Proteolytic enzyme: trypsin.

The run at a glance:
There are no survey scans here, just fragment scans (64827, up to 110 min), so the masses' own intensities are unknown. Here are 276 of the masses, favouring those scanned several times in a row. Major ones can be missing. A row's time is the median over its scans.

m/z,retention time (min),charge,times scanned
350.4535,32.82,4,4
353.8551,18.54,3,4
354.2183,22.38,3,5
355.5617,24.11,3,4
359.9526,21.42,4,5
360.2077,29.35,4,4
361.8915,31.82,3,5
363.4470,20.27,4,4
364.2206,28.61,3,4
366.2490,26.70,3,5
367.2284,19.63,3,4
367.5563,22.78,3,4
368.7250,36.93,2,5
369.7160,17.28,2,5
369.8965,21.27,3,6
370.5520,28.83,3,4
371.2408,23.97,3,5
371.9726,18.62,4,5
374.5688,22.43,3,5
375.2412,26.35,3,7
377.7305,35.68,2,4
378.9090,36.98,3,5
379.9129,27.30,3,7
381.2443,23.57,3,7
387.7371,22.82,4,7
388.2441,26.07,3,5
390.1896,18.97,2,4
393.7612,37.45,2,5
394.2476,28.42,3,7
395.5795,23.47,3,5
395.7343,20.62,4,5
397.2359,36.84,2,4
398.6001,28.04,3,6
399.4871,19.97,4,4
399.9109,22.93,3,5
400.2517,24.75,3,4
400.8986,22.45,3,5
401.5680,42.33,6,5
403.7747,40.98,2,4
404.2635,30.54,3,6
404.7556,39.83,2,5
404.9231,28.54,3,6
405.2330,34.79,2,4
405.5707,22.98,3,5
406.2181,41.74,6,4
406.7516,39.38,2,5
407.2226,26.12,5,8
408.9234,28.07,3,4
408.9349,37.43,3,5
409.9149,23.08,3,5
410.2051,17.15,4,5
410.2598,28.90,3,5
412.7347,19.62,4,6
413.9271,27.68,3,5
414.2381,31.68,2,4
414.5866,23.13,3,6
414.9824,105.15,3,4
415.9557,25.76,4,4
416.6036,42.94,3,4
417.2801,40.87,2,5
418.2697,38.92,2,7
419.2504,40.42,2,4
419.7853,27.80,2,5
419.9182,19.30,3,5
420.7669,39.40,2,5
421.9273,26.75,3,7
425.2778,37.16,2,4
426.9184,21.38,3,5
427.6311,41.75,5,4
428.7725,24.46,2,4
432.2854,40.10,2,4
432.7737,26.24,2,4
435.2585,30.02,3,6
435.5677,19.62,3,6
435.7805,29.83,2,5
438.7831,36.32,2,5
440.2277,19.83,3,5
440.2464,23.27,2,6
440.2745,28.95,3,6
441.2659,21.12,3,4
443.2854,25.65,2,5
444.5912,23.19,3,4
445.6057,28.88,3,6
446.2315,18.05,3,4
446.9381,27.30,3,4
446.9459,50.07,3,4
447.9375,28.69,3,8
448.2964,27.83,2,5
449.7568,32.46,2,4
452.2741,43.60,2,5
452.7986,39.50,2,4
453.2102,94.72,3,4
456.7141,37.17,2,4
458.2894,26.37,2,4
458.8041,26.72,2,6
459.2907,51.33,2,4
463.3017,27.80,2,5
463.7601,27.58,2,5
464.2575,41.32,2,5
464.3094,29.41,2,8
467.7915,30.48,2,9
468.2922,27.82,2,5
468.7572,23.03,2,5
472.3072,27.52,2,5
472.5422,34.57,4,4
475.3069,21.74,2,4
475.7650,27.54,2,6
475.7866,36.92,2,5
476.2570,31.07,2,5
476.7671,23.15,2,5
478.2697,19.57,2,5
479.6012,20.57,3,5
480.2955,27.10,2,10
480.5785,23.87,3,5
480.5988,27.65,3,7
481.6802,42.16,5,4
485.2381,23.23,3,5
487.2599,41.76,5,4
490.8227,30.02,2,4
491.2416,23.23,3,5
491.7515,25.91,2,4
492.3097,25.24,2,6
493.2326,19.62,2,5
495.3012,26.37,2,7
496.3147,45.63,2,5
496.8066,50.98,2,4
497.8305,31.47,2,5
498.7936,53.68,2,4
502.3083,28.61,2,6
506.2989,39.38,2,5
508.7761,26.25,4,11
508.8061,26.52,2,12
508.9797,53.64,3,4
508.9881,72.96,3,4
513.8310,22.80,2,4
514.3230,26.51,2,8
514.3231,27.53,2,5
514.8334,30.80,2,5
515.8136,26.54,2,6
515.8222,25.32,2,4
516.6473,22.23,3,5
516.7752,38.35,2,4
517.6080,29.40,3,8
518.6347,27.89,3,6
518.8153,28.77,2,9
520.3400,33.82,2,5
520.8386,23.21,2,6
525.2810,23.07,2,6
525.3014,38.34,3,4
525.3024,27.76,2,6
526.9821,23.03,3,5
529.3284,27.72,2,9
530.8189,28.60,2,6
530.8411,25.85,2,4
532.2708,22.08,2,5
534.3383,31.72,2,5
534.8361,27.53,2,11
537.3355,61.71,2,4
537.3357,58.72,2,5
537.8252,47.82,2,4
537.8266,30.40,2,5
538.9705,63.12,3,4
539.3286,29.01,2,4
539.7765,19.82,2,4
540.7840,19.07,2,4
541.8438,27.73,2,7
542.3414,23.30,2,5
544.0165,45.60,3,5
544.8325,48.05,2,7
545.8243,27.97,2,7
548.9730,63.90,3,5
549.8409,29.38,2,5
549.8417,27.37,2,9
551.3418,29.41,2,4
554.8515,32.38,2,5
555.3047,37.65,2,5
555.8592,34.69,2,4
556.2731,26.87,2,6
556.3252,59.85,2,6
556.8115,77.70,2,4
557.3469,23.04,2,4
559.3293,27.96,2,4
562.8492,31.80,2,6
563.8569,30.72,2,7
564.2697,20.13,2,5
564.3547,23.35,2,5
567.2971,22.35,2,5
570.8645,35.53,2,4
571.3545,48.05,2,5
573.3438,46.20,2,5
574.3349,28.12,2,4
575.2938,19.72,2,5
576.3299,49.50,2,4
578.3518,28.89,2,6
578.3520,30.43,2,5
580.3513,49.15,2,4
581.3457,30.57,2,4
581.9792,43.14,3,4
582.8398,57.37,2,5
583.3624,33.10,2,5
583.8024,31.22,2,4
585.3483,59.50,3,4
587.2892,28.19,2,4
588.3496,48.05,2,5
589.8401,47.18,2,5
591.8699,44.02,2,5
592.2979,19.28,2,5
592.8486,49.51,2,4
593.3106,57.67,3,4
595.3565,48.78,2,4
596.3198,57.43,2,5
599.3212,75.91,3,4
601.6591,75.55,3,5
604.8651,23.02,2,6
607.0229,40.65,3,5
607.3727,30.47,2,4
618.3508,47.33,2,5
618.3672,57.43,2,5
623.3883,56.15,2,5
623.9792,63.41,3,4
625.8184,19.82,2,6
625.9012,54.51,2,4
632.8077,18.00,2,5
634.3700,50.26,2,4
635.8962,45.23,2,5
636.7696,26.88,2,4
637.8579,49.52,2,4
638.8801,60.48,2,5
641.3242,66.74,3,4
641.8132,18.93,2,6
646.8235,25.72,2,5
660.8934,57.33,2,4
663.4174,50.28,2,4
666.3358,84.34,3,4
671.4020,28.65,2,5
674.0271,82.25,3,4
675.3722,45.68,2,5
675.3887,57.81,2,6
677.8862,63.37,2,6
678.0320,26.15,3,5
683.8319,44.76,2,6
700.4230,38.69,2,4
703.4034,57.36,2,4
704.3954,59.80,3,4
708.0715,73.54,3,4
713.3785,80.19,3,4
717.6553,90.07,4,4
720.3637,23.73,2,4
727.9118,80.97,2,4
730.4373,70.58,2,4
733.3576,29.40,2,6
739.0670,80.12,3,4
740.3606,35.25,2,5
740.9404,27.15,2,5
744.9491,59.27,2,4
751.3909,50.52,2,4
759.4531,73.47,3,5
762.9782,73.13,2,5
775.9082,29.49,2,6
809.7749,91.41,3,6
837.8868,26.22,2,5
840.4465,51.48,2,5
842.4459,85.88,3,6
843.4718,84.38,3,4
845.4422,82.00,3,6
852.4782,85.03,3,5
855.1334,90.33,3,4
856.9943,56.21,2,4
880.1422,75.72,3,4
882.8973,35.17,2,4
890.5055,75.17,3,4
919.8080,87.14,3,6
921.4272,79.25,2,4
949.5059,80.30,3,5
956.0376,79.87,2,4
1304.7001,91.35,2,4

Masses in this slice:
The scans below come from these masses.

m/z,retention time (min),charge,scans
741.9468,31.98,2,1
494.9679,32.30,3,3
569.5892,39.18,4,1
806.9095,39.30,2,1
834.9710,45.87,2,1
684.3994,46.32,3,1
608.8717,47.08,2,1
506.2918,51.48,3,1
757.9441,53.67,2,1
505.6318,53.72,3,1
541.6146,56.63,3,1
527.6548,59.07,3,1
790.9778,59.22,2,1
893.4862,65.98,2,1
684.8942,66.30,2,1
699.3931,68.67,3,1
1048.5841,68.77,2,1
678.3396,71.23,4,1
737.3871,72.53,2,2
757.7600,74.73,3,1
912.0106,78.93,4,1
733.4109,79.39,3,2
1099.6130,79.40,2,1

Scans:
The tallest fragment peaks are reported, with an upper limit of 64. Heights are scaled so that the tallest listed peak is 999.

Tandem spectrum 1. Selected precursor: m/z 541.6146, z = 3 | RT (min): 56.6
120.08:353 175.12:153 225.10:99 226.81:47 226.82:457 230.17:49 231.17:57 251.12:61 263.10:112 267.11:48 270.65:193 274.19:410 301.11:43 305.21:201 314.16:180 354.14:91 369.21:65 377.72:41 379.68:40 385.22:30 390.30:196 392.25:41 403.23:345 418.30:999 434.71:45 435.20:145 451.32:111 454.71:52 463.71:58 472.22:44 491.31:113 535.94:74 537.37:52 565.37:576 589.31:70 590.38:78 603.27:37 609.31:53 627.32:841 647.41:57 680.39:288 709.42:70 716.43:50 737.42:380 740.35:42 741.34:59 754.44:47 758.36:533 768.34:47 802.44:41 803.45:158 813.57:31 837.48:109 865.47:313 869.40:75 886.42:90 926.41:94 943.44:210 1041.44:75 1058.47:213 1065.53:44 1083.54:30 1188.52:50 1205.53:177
Best match: [TMTpro]-LFN[Deamidated]GQMSHEVR, 99%
Peaks accounted for: imm. F = 120.08; y1+ = 175.12; internal SH = 225.10; internal FN[Deamidated] = 263.10; internal HE = 267.11; y4++ = 270.65; y2+ = 274.19; internal N[Deamidated]GQ = 301.11; intact tag = 305.21; y5++ = 314.16; internal SHE = 354.14; y6++ = 379.68; y3-H2O+ = 385.22; a1+ = 390.30; y3+ = 403.23; b1+ = 418.30; y7-H2O++ = 434.71; y7-NH3++ = 435.20; y8-NH3++ = 463.71; y8++ = 472.22; p-NH3+++ = 535.94; a2+ = 537.37; b2+ = 565.37; y10++ = 603.27; y5-H2O+ = 609.31; y5+ = 627.32; b3+ = 680.39; a4+ = 709.42; b4+ = 737.42; y6-H2O+ = 740.35; y6-NH3+ = 741.34; y6+ = 758.36; a5+ = 837.48; b5+ = 865.47; y7-NH3+ = 869.40; y7+ = 886.42; y8-NH3+ = 926.41; y8+ = 943.44; y9-NH3+ = 1041.44; y9+ = 1058.47; b7-H2O+ = 1065.53; b7+ = 1083.54; y10-NH3+ = 1188.52; y10+ = 1205.53

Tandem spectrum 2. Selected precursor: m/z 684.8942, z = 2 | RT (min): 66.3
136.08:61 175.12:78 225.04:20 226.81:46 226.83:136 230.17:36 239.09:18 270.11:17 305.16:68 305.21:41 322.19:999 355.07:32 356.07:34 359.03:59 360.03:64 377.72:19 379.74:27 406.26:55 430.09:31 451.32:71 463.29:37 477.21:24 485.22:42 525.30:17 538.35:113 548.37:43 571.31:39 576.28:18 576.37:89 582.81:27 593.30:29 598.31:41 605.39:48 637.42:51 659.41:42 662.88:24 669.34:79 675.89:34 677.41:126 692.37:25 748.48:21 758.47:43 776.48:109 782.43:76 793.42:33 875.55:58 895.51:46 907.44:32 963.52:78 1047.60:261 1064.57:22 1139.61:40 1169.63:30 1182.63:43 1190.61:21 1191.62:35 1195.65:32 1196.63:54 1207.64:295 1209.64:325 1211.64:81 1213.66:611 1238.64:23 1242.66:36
Best match: [TMTpro]-TGITVVGDFR, 99%
Peaks accounted for: y1+ = 175.12; y2-NH3+ = 305.16; intact tag = 305.21; y2+ = 322.19; b1+ = 406.26; b2+ = 463.29; y4-NH3+ = 477.21; a3+ = 548.37; y5-NH3+ = 576.28; b3+ = 576.37; y5+ = 593.30; b4-H2O+ = 659.41; p-H2O++ = 675.89; b4+ = 677.41; y6+ = 692.37; a5+ = 748.48; b5-H2O+ = 758.47; b5+ = 776.48; y7+ = 793.42; b6+ = 875.55; y9+ = 963.52; b8+ = 1047.60

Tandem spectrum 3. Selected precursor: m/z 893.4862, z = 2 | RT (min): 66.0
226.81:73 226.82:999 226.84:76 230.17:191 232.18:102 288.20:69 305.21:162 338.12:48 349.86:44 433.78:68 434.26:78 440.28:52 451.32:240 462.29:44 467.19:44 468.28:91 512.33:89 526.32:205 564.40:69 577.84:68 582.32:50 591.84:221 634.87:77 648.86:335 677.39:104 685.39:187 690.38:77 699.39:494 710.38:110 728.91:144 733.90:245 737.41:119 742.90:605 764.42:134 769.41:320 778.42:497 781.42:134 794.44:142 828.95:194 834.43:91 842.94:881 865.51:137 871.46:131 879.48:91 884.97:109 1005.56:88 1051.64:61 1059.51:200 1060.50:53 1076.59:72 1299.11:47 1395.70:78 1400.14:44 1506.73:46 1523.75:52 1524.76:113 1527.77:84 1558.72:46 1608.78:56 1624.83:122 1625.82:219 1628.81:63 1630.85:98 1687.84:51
Best match: [TMTpro]-YNQAYDYLK[TMTpro], 90%
Peaks accounted for: intact tag = 305.21; a1+ = 440.28; y1+ = 451.32; b1+ = 468.28; y2+ = 564.40; b2+ = 582.32; b3+ = 710.38; b4+ = 781.42; p-NH3++ = 884.97; y5+ = 1005.56; b6+ = 1059.51; y6+ = 1076.59

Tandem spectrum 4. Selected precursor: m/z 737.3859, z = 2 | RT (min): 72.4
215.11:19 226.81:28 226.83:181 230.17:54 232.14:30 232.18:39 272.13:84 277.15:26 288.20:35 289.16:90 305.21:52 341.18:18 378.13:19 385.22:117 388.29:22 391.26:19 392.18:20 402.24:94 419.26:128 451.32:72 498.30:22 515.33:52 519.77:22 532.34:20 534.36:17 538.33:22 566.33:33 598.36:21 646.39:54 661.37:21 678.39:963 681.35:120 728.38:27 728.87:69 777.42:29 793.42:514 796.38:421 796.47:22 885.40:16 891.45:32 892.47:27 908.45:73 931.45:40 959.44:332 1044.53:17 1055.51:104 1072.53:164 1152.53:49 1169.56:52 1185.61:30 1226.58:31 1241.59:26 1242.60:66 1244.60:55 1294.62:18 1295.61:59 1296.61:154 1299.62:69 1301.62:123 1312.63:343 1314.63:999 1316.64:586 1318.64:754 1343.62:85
Best match: [TMTpro]-NFDDYILGGR, 99%
Peaks accounted for: y2-NH3+ = 215.11; y2+ = 232.14; y3-NH3+ = 272.13; internal YI = 277.15; y3+ = 289.16; intact tag = 305.21; internal FDD = 378.13; y4-NH3+ = 385.22; a1+ = 391.26; internal DYI = 392.18; y4+ = 402.24; b1+ = 419.26; y5-NH3+ = 498.30; y5+ = 515.33; a2+ = 538.33; b2+ = 566.33; y6-NH3+ = 661.37; y6+ = 678.39; b3+ = 681.35; p-H2O++ = 728.38; p-NH3++ = 728.87; y7+ = 793.42; b4+ = 796.38; y8+ = 908.45; a5+ = 931.45; b5+ = 959.44; a6+ = 1044.53; y9+ = 1055.51; b6+ = 1072.53; b7+ = 1185.61

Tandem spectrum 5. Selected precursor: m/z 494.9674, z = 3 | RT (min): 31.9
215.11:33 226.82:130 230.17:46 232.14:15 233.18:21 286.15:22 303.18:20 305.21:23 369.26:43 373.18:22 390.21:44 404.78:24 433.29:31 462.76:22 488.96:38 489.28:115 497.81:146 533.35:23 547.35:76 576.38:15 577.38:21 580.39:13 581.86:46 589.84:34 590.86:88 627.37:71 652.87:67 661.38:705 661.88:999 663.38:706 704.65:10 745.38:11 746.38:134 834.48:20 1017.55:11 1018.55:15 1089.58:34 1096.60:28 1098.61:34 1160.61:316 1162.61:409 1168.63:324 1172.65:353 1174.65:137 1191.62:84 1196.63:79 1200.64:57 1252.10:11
Best match: [TMTpro]-K[TMTpro]AGEVSAGR, 99%
Peaks accounted for: y2-NH3+ = 215.11; y2+ = 232.14; y3-NH3+ = 286.15; y3+ = 303.18; intact tag = 305.21; b1++ = 369.26; y4-NH3+ = 373.18; y4+ = 390.21; b2++ = 404.78; b3++ = 433.29; p-H2O+++ = 488.96; y5+ = 489.28; b4++ = 497.81; b5++ = 547.35; b6-H2O++ = 581.86; b6++ = 590.86; y8+ = 746.38

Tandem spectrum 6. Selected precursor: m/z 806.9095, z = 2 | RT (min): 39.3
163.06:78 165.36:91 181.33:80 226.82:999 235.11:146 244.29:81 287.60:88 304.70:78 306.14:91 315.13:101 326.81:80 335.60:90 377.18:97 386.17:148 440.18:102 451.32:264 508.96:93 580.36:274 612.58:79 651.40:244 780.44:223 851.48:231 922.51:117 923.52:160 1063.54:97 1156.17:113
Best match: YAAANEAAAEAEK[TMTpro], 99%
Peaks accounted for: b2+ = 235.11; b3+ = 306.14; internal ANE = 315.13; b4+ = 377.18; internal AANE = 386.17; y1+ = 451.32; y2+ = 580.36; y3+ = 651.40; y4+ = 780.44; y5+ = 851.48; y6+ = 922.51

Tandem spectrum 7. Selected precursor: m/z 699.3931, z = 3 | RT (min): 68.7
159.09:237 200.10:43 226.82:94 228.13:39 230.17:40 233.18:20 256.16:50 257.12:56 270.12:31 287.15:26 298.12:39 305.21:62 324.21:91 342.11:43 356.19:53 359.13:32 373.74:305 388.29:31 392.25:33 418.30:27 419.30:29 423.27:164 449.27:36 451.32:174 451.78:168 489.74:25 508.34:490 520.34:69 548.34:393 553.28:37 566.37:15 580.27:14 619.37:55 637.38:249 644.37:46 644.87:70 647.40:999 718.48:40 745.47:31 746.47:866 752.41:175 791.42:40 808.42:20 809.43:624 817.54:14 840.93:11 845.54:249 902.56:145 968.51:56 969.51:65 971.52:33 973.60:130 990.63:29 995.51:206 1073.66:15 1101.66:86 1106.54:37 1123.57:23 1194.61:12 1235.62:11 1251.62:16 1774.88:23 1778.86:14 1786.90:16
Best match: [TMTpro]-SGVVVVGAQWGDEGK[TMTpro], 99%
Peaks accounted for: imm. W = 159.09; internal AQ = 200.10; internal VGA = 228.13; internal GVV = 256.16; internal GAQ = 257.12; intact tag = 305.21; internal VGAQ = 356.19; internal WGD = 359.13; b1+ = 392.25; b2+ = 449.27; y1+ = 451.32; y6-NH3++ = 489.74; y2+ = 508.34; a3+ = 520.34; b3+ = 548.34; y7-H2O++ = 553.28; y3-H2O+ = 619.37; y3+ = 637.38; b4+ = 647.40; a5+ = 718.48; b5+ = 746.47; y4+ = 752.41; y5-H2O+ = 791.42; y5+ = 809.43; a6+ = 817.54; b6+ = 845.54; b7+ = 902.56; b8+ = 973.60; y6+ = 995.51; a9+ = 1073.66; b9+ = 1101.66; y7-NH3+ = 1106.54; y7+ = 1123.57; y8+ = 1194.61; y9+ = 1251.62

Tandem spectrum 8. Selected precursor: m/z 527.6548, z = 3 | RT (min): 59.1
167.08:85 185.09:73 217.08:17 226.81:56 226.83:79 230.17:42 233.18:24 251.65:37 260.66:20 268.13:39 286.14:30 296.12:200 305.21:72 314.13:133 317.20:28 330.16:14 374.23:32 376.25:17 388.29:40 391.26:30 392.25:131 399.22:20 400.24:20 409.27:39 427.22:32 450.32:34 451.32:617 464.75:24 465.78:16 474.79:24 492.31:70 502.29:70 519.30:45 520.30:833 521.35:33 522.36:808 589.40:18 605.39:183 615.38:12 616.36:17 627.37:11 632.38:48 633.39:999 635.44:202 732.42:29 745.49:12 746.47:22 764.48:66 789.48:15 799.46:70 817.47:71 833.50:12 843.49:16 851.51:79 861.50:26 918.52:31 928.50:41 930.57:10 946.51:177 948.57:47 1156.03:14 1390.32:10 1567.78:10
Best match: [TMTpro]-SQLPSELAK[TMTpro], 99%
Peaks accounted for: internal PS-H2O = 167.08; internal PS = 185.09; internal SE = 217.08; internal PSE-H2O = 296.12; intact tag = 305.21; internal PSE = 314.13; internal SEL = 330.16; y4-NH3++ = 374.23; b1+ = 392.25; internal LPSE = 427.22; y1+ = 451.32; y6-H2O++ = 465.78; y6++ = 474.79; a2+ = 492.31; b2-H2O+ = 502.29; b2+ = 520.30; y2+ = 522.36; a3+ = 605.39; b3-H2O+ = 615.38; b3-NH3+ = 616.36; b3+ = 633.39; y3+ = 635.44; y4-H2O+ = 746.47; y4+ = 764.48; a5+ = 789.48; b5-H2O+ = 799.46; b5+ = 817.47; y5-H2O+ = 833.50; y5+ = 851.51; a6+ = 918.52; b6-H2O+ = 928.50; b6+ = 946.51; y6+ = 948.57

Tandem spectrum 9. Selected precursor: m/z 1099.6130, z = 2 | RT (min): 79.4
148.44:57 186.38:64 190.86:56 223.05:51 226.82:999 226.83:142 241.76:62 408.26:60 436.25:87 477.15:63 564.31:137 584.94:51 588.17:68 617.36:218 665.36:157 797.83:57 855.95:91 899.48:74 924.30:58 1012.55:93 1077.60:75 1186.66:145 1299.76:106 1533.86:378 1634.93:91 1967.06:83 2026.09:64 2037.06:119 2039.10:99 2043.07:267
Best match: [TMTpro]-MQTPHILIVEDELVTR, 90%
Peaks accounted for: a1+ = 408.26; b1+ = 436.25; b2+ = 564.31; y5+ = 617.36; b3+ = 665.36; b12++ = 855.95; b5+ = 899.48; b6+ = 1012.55; y10+ = 1186.66; y11+ = 1299.76; y13+ = 1533.86

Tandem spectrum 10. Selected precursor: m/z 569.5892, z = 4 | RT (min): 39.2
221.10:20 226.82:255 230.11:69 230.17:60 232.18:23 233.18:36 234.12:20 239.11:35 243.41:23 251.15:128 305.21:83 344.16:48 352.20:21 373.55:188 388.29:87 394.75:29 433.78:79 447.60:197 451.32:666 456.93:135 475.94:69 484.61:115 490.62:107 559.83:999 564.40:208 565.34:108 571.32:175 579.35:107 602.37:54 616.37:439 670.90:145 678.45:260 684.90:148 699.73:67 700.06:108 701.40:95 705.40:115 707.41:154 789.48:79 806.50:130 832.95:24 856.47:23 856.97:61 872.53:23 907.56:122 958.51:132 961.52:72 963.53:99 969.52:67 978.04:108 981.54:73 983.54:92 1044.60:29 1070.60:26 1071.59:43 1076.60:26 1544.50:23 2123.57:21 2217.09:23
Best match: [TMTpro]-EK[TMTpro]HDLHTQNIK[TMTpro], 99%
Peaks accounted for: internal HT-H2O = 221.10; internal TQ = 230.11; internal HT = 239.11; internal LH = 251.15; intact tag = 305.21; internal TQN = 344.16; internal LHT = 352.20; b4+++ = 373.55; b2++ = 433.78; y1+ = 451.32; b6+++ = 456.93; b7+++ = 490.62; b4++ = 559.83; y2+ = 564.40; b9+++ = 571.32; y7++ = 579.35; b5++ = 616.37; y3+ = 678.45; b6++ = 684.90; y4-NH3+ = 789.48; y4+ = 806.50; b9++ = 856.47; y5+ = 907.56

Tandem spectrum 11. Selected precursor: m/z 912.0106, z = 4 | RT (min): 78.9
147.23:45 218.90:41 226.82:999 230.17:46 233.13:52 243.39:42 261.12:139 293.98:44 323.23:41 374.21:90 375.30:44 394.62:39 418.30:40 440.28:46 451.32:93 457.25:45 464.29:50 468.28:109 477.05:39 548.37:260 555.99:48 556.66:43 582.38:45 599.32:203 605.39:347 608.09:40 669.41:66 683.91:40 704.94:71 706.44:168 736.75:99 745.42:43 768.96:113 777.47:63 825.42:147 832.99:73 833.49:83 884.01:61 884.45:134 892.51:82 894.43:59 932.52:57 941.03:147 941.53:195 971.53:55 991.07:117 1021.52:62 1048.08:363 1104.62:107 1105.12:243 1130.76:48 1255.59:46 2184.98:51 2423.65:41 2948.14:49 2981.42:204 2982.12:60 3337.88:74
Best match: [TMTpro]-AK[TMTpro]IELSSAQQ[Deamidated]TDVNLPYITADATGPK[TMTpro], 75% / [TMTpro]-AK[TMTpro]IELSSAQQTDVN[Deamidated]LPYITADATGPK[TMTpro], 15%
Too few site-determining ions to place the modification firmly.
Fragments explained for the first candidate: internal LPY = 374.21; y1+ = 451.32; y2+ = 548.37; b5++ = 582.38; y3+ = 605.39; b7++ = 669.41; b8++ = 704.94; y4+ = 706.44; b9++ = 768.96; y5+ = 777.47; b10++ = 833.49; b11++ = 884.01; y6+ = 892.51; b12-H2O++ = 932.52; b12++ = 941.53; b13++ = 991.07; b14++ = 1048.08; b15++ = 1104.62; b15++ isotope = 1105.12

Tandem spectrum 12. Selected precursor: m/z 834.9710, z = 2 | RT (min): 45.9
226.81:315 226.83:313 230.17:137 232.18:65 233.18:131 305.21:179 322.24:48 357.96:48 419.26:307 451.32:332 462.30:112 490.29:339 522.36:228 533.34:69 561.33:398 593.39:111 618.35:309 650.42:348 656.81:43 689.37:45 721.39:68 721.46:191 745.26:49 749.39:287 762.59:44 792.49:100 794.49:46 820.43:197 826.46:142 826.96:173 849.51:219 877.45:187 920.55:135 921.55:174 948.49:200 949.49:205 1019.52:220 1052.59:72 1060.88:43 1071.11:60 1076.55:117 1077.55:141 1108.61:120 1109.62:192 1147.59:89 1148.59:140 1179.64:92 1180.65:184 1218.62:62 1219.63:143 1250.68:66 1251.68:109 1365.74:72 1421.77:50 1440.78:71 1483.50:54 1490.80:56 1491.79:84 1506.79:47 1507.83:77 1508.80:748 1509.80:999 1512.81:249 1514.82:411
Best match: [TMTpro]-NAAGMAGAAGAAK[TMTpro], 99%
Peaks accounted for: intact tag = 305.21; b1+ = 419.26; y1+ = 451.32; a2+ = 462.30; b2+ = 490.29; y2+ = 522.36; a3+ = 533.34; b3+ = 561.33; y3+ = 593.39; b4+ = 618.35; y4+ = 650.42; b5+ = 749.39; y6+ = 792.49; b6+ = 820.43; p-NH3++ = 826.46; y7+ = 849.51; b7+ = 877.45; y8+ = 920.55; b8+ = 948.49; b8+ isotope = 949.49; b9+ = 1019.52; b10+ = 1076.55; b10+ isotope = 1077.55; y10+ = 1108.61; b11+ = 1147.59; y11+ = 1179.64; b12+ = 1218.62; y12+ = 1250.68

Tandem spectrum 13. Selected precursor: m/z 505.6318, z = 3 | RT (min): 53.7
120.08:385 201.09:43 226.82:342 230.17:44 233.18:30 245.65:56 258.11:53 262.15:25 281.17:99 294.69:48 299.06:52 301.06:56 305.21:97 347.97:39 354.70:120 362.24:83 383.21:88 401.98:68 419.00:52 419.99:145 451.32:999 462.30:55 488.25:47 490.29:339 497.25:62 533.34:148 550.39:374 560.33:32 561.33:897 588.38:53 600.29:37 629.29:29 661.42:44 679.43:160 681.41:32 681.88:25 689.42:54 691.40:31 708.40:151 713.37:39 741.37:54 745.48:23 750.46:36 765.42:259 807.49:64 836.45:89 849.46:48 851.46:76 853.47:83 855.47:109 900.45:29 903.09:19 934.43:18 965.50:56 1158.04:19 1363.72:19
Best match: [TMTpro]-GQAFGAEVK[TMTpro], 99%
Peaks accounted for: imm. F = 120.08; internal AE = 201.09; internal GAE = 258.11; intact tag = 305.21; b1+ = 362.24; y1+ = 451.32; a2+ = 462.30; b2+ = 490.29; a3+ = 533.34; y2+ = 550.39; b3+ = 561.33; y3-H2O+ = 661.42; y3+ = 679.43; b4+ = 708.40; y4+ = 750.46; b5+ = 765.42; y5+ = 807.49; b6+ = 836.45; b7+ = 965.50

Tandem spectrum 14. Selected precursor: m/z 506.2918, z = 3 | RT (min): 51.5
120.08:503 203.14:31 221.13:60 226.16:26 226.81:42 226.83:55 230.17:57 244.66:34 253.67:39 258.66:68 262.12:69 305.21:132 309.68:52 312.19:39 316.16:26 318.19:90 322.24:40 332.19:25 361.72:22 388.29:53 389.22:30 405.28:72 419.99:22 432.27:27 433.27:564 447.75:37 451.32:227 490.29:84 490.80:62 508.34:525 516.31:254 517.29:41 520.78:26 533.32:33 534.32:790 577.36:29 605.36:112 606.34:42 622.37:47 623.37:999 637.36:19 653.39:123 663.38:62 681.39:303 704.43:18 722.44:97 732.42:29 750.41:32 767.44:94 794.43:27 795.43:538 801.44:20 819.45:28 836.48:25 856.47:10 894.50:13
Best match: [TMTpro]-QTFNVN[Deamidated]GK[TMTpro], 99%
Peaks accounted for: imm. F = 120.08; y1++ = 226.16; internal FN = 262.12; intact tag = 305.21; y3++ = 312.19; y4++ = 361.72; a1+ = 405.28; b1+ = 433.27; y1+ = 451.32; y2+ = 508.34; b2-H2O+ = 516.31; b2-NH3+ = 517.29; b2+ = 534.32; y3-H2O+ = 605.36; y3-NH3+ = 606.34; y3+ = 623.37; a3+ = 653.39; b3-H2O+ = 663.38; b3+ = 681.39; y4-H2O+ = 704.43; y4+ = 722.44; a4+ = 767.44; b4+ = 795.43; y5-NH3+ = 819.45; y5+ = 836.48; b5+ = 894.50

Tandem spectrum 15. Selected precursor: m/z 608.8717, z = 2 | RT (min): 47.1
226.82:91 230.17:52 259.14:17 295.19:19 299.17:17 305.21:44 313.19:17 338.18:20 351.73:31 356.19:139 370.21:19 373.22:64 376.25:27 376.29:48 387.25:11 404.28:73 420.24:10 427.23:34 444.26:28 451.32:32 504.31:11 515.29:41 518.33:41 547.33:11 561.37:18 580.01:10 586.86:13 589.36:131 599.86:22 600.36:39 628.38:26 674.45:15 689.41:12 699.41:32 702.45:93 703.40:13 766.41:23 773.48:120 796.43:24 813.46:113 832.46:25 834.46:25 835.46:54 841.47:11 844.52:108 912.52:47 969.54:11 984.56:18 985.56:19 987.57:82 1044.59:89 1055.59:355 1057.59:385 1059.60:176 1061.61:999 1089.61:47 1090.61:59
Best match: [TMTpro]-VNAIAAPTR, 99%
Peaks accounted for: y2-NH3+ = 259.14; internal NAI = 299.17; intact tag = 305.21; y3-NH3+ = 356.19; internal NAIA = 370.21; y3+ = 373.22; a1+ = 376.29; b1+ = 404.28; y4-NH3+ = 427.23; y4+ = 444.26; y5+ = 515.29; b2+ = 518.33; a3+ = 561.37; b3+ = 589.36; p-H2O++ = 599.86; p-NH3++ = 600.36; y6+ = 628.38; a4+ = 674.45; y7+ = 699.41; b4+ = 702.45; b5+ = 773.48; y8-NH3+ = 796.43; y8+ = 813.46; b6+ = 844.52

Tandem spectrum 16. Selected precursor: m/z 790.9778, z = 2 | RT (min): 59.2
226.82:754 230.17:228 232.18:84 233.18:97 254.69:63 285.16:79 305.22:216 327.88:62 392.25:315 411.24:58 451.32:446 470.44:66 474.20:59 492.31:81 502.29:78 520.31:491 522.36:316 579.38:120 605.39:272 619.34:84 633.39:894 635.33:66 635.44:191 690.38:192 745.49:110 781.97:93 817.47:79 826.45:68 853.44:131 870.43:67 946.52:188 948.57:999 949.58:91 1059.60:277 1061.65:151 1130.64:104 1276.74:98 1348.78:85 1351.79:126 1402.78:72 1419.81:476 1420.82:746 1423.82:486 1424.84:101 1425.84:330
Same neutral mass as scan 8, in a different charge state and at about the same time. The peaks in common include scan 8's b2+, b3+, b5+, b6+, y1+, y2+, y3+ and y6+.
Best match: [TMTpro]-SQLPSELAK[TMTpro], 99%
Peaks accounted for: intact tag = 305.22; b1+ = 392.25; y1+ = 451.32; a2+ = 492.31; b2+ = 520.31; y2+ = 522.36; a3+ = 605.39; b3+ = 633.39; y3+ = 635.44; p-H2O++ = 781.97; b5+ = 817.47; b6+ = 946.52; y6+ = 948.57; b7+ = 1059.60; y7+ = 1061.65; b8+ = 1130.64

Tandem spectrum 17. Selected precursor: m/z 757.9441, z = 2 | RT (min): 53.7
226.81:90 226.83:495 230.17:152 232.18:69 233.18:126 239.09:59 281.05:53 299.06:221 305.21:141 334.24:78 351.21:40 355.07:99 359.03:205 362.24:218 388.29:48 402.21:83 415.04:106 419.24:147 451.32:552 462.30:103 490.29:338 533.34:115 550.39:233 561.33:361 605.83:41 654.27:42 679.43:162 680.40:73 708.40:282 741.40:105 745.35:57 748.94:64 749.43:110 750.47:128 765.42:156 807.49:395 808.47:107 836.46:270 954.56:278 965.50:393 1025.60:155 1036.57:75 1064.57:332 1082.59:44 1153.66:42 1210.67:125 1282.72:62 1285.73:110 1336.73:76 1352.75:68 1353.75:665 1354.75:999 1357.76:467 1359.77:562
The same neutral mass as scan 13, in a different charge state and at about the same time. Recurring here: that scan's b5+, b6+, b7+, y1+, y2+, y3+, y4+ and y5+.
Best match: [TMTpro]-GQAFGAEVK[TMTpro], 99%
Peaks accounted for: intact tag = 305.21; a1+ = 334.24; b1+ = 362.24; y1+ = 451.32; a2+ = 462.30; b2+ = 490.29; a3+ = 533.34; y2+ = 550.39; b3+ = 561.33; y3+ = 679.43; a4+ = 680.40; b4+ = 708.40; p-H2O++ = 748.94; p-NH3++ = 749.43; y4+ = 750.47; b5+ = 765.42; y5+ = 807.49; b6+ = 836.46; y6+ = 954.56; b7+ = 965.50; y7+ = 1025.60; a8+ = 1036.57; b8+ = 1064.57

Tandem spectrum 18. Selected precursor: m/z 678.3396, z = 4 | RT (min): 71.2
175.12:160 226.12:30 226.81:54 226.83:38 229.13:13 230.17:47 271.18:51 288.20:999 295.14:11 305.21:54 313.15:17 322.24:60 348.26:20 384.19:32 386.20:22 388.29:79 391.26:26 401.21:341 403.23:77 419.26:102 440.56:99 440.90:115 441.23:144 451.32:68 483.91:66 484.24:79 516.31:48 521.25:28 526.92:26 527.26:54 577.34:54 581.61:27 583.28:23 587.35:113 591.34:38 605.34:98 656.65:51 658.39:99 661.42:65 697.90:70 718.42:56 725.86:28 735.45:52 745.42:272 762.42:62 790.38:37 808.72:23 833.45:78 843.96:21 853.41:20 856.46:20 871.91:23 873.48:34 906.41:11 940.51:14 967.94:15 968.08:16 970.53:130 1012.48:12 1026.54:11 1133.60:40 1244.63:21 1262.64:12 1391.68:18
Best match: no confident match

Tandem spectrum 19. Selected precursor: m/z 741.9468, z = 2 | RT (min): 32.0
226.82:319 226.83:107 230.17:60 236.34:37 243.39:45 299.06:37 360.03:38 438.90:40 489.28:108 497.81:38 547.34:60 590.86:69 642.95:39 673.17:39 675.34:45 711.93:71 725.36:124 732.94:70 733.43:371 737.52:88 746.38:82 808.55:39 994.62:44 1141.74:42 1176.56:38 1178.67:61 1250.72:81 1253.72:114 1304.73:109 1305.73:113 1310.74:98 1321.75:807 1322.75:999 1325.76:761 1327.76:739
Same neutral mass as scan 5, in a different charge state and at about the same time. Recurring here: scan 5's b4++, b5++, b6++, y5+ and y8+.
Best match: [TMTpro]-K[TMTpro]AGEVSAGR, 98%
Peaks accounted for: y5+ = 489.28; b4++ = 497.81; b5++ = 547.34; b6++ = 590.86; y7+ = 675.34; p-H2O++ = 732.94; p-NH3++ = 733.43; b1+ = 737.52; y8+ = 746.38; b2+ = 808.55; b4+ = 994.62

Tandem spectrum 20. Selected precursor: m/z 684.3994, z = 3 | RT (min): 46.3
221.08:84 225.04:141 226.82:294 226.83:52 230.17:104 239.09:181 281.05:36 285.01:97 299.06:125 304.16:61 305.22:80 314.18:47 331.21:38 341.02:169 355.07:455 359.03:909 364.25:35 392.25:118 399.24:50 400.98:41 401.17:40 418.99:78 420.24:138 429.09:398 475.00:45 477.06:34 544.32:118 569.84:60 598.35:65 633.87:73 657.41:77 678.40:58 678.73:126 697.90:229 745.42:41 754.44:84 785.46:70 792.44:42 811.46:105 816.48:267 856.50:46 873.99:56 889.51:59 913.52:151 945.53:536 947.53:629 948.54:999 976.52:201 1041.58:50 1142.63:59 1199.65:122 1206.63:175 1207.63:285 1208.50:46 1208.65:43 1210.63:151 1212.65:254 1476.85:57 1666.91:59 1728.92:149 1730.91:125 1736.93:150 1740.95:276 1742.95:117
Best match: [TMTpro]-DK[TMTpro]GTQGAQLGGVGVR, 99%
Peaks accounted for: intact tag = 305.22; y3-NH3+ = 314.18; y3+ = 331.21; a1+ = 392.25; b1+ = 420.24; y6+ = 544.32; b5++ = 569.84; b6++ = 598.35; b7++ = 633.87; y7+ = 657.41; p-H2O+++ = 678.40; p-NH3+++ = 678.73; b8++ = 697.90; b9++ = 754.44; y8+ = 785.46; b11++ = 811.46; y14++ = 816.48; y9+ = 856.50; b13++ = 889.51; y10+ = 913.52; y11+ = 1041.58; y12+ = 1142.63; y13+ = 1199.65

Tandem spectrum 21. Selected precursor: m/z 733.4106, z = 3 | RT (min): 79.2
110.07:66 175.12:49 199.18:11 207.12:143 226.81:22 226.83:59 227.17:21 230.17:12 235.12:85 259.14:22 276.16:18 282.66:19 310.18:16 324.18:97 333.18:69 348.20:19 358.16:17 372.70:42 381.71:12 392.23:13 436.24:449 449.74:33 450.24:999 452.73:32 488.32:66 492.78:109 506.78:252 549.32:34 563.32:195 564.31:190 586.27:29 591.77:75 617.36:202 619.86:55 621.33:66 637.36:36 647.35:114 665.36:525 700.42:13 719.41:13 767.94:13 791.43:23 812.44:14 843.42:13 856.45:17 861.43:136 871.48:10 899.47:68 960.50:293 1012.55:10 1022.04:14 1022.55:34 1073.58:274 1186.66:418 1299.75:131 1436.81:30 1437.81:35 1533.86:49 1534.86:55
Same neutral mass as scan 9, at another charge and at about the same time. The peaks in common include scan 9's b2+, b3+, b5+, b6+, y5+, y10+, y11+ and y13+.
Best match: [TMTpro]-MQTPHILIVEDELVTR, 99%
Peaks accounted for: imm. H = 110.07; y1+ = 175.12; internal IL-CO = 199.18; internal PH-CO = 207.12; internal IL = 227.17; internal PH = 235.12; y2-NH3+ = 259.14; y2+ = 276.16; internal PHI = 348.20; internal DEL = 358.16; b5++ = 450.24; y4+ = 488.32; b6++ = 506.78; b7++ = 563.32; b2+ = 564.31; y5+ = 617.36; b8++ = 619.86; a3+ = 637.36; b3-H2O+ = 647.35; b3+ = 665.36; b11++ = 791.43; y7-H2O+ = 843.42; y7+ = 861.43; a5+ = 871.48; b5+ = 899.47; y8+ = 960.50; b6+ = 1012.55; y9+ = 1073.58; y10+ = 1186.66; y11+ = 1299.75; y12+ = 1436.81; y12+ isotope = 1437.81; y13+ = 1533.86; y13+ isotope = 1534.86

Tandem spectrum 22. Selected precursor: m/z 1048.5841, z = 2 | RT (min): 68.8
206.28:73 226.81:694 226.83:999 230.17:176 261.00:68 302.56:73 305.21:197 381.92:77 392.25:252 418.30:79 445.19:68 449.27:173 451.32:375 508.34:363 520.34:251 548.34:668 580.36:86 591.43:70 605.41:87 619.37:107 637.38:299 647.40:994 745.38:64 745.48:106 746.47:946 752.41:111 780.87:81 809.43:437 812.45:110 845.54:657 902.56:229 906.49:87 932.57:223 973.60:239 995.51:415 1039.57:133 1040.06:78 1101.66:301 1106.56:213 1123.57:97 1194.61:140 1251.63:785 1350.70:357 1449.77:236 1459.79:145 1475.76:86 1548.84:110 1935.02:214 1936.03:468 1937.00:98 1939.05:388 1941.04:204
The same neutral mass as scan 7, at another charge and at about the same time. The peaks in common include that scan's y2+, y3+, y4+, y5+, y6+, y7+, y8+ and y9+.
Best match: [TMTpro]-SGVVVVGAQWGDEGK[TMTpro], 99%
Peaks accounted for: intact tag = 305.21; b1+ = 392.25; b2+ = 449.27; y1+ = 451.32; y2+ = 508.34; a3+ = 520.34; b3+ = 548.34; y3-H2O+ = 619.37; y3+ = 637.38; b4+ = 647.40; b5+ = 746.47; y4+ = 752.41; y5+ = 809.43; b6+ = 845.54; b7+ = 902.56; b8+ = 973.60; y6+ = 995.51; p-H2O++ = 1039.57; b9+ = 1101.66; y7+ = 1123.57; y8+ = 1194.61; y9+ = 1251.63; y10+ = 1350.70; y11+ = 1449.77; b12+ = 1459.79; y12+ = 1548.84

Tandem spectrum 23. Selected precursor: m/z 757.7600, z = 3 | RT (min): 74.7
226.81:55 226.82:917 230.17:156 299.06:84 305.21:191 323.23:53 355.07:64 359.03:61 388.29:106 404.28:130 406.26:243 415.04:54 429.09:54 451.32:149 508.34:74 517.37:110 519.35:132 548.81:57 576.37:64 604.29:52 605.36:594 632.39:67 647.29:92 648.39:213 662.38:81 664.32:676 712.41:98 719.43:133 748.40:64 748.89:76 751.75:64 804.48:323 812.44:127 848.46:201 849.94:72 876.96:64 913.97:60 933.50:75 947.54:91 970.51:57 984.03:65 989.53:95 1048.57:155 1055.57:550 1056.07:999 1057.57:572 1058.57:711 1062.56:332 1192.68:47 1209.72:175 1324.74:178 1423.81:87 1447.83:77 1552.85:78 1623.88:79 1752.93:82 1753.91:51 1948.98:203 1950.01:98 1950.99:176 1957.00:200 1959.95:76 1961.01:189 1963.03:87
Best match: [TMTpro]-TIEAEVDLK[TMTpro]PGGMFR, 99%
Peaks accounted for: intact tag = 305.21; b1+ = 406.26; b2+ = 519.35; y7++ = 548.81; y8++ = 605.36; y6-NH3+ = 647.29; b3+ = 648.39; y6+ = 664.32; y10++ = 712.41; b4+ = 719.43; p-H2O+++ = 751.75; b9++ = 804.48; y12++ = 812.44; b5+ = 848.46; y13++ = 876.96; y14++ = 933.50; b6+ = 947.54; b7+ = 1062.56; y8-NH3+ = 1192.68; y8+ = 1209.72; y9+ = 1324.74; y10+ = 1423.81; y11+ = 1552.85; y12+ = 1623.88; y13+ = 1752.93

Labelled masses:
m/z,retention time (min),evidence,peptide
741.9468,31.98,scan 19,[TMTpro]-K[TMTpro]AGEVSAGR
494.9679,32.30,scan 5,[TMTpro]-K[TMTpro]AGEVSAGR
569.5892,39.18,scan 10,[TMTpro]-EK[TMTpro]HDLHTQNIK[TMTpro]
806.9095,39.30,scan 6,YAAANEAAAEAEK[TMTpro]
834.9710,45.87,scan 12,[TMTpro]-NAAGMAGAAGAAK[TMTpro]
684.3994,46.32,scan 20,[TMTpro]-DK[TMTpro]GTQGAQLGGVGVR
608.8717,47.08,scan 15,[TMTpro]-VNAIAAPTR
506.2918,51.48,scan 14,[TMTpro]-QTFNVN[Deamidated]GK[TMTpro]
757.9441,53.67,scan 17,[TMTpro]-GQAFGAEVK[TMTpro]
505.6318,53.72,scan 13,[TMTpro]-GQAFGAEVK[TMTpro]
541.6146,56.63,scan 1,[TMTpro]-LFN[Deamidated]GQMSHEVR
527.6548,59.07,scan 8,[TMTpro]-SQLPSELAK[TMTpro]
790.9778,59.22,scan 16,[TMTpro]-SQLPSELAK[TMTpro]
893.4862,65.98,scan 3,[TMTpro]-YNQAYDYLK[TMTpro]
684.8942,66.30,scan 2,[TMTpro]-TGITVVGDFR
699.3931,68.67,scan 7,[TMTpro]-SGVVVVGAQWGDEGK[TMTpro]
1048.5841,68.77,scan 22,[TMTpro]-SGVVVVGAQWGDEGK[TMTpro]
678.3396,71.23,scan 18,no label
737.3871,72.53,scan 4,[TMTpro]-NFDDYILGGR
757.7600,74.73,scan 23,[TMTpro]-TIEAEVDLK[TMTpro]PGGMFR
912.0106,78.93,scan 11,[TMTpro]-AK[TMTpro]IELSSAQQ[Deamidated]TDVNLPYITADATGPK[TMTpro] (site uncertain)
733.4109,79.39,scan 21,[TMTpro]-MQTPHILIVEDELVTR
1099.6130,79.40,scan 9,[TMTpro]-MQTPHILIVEDELVTR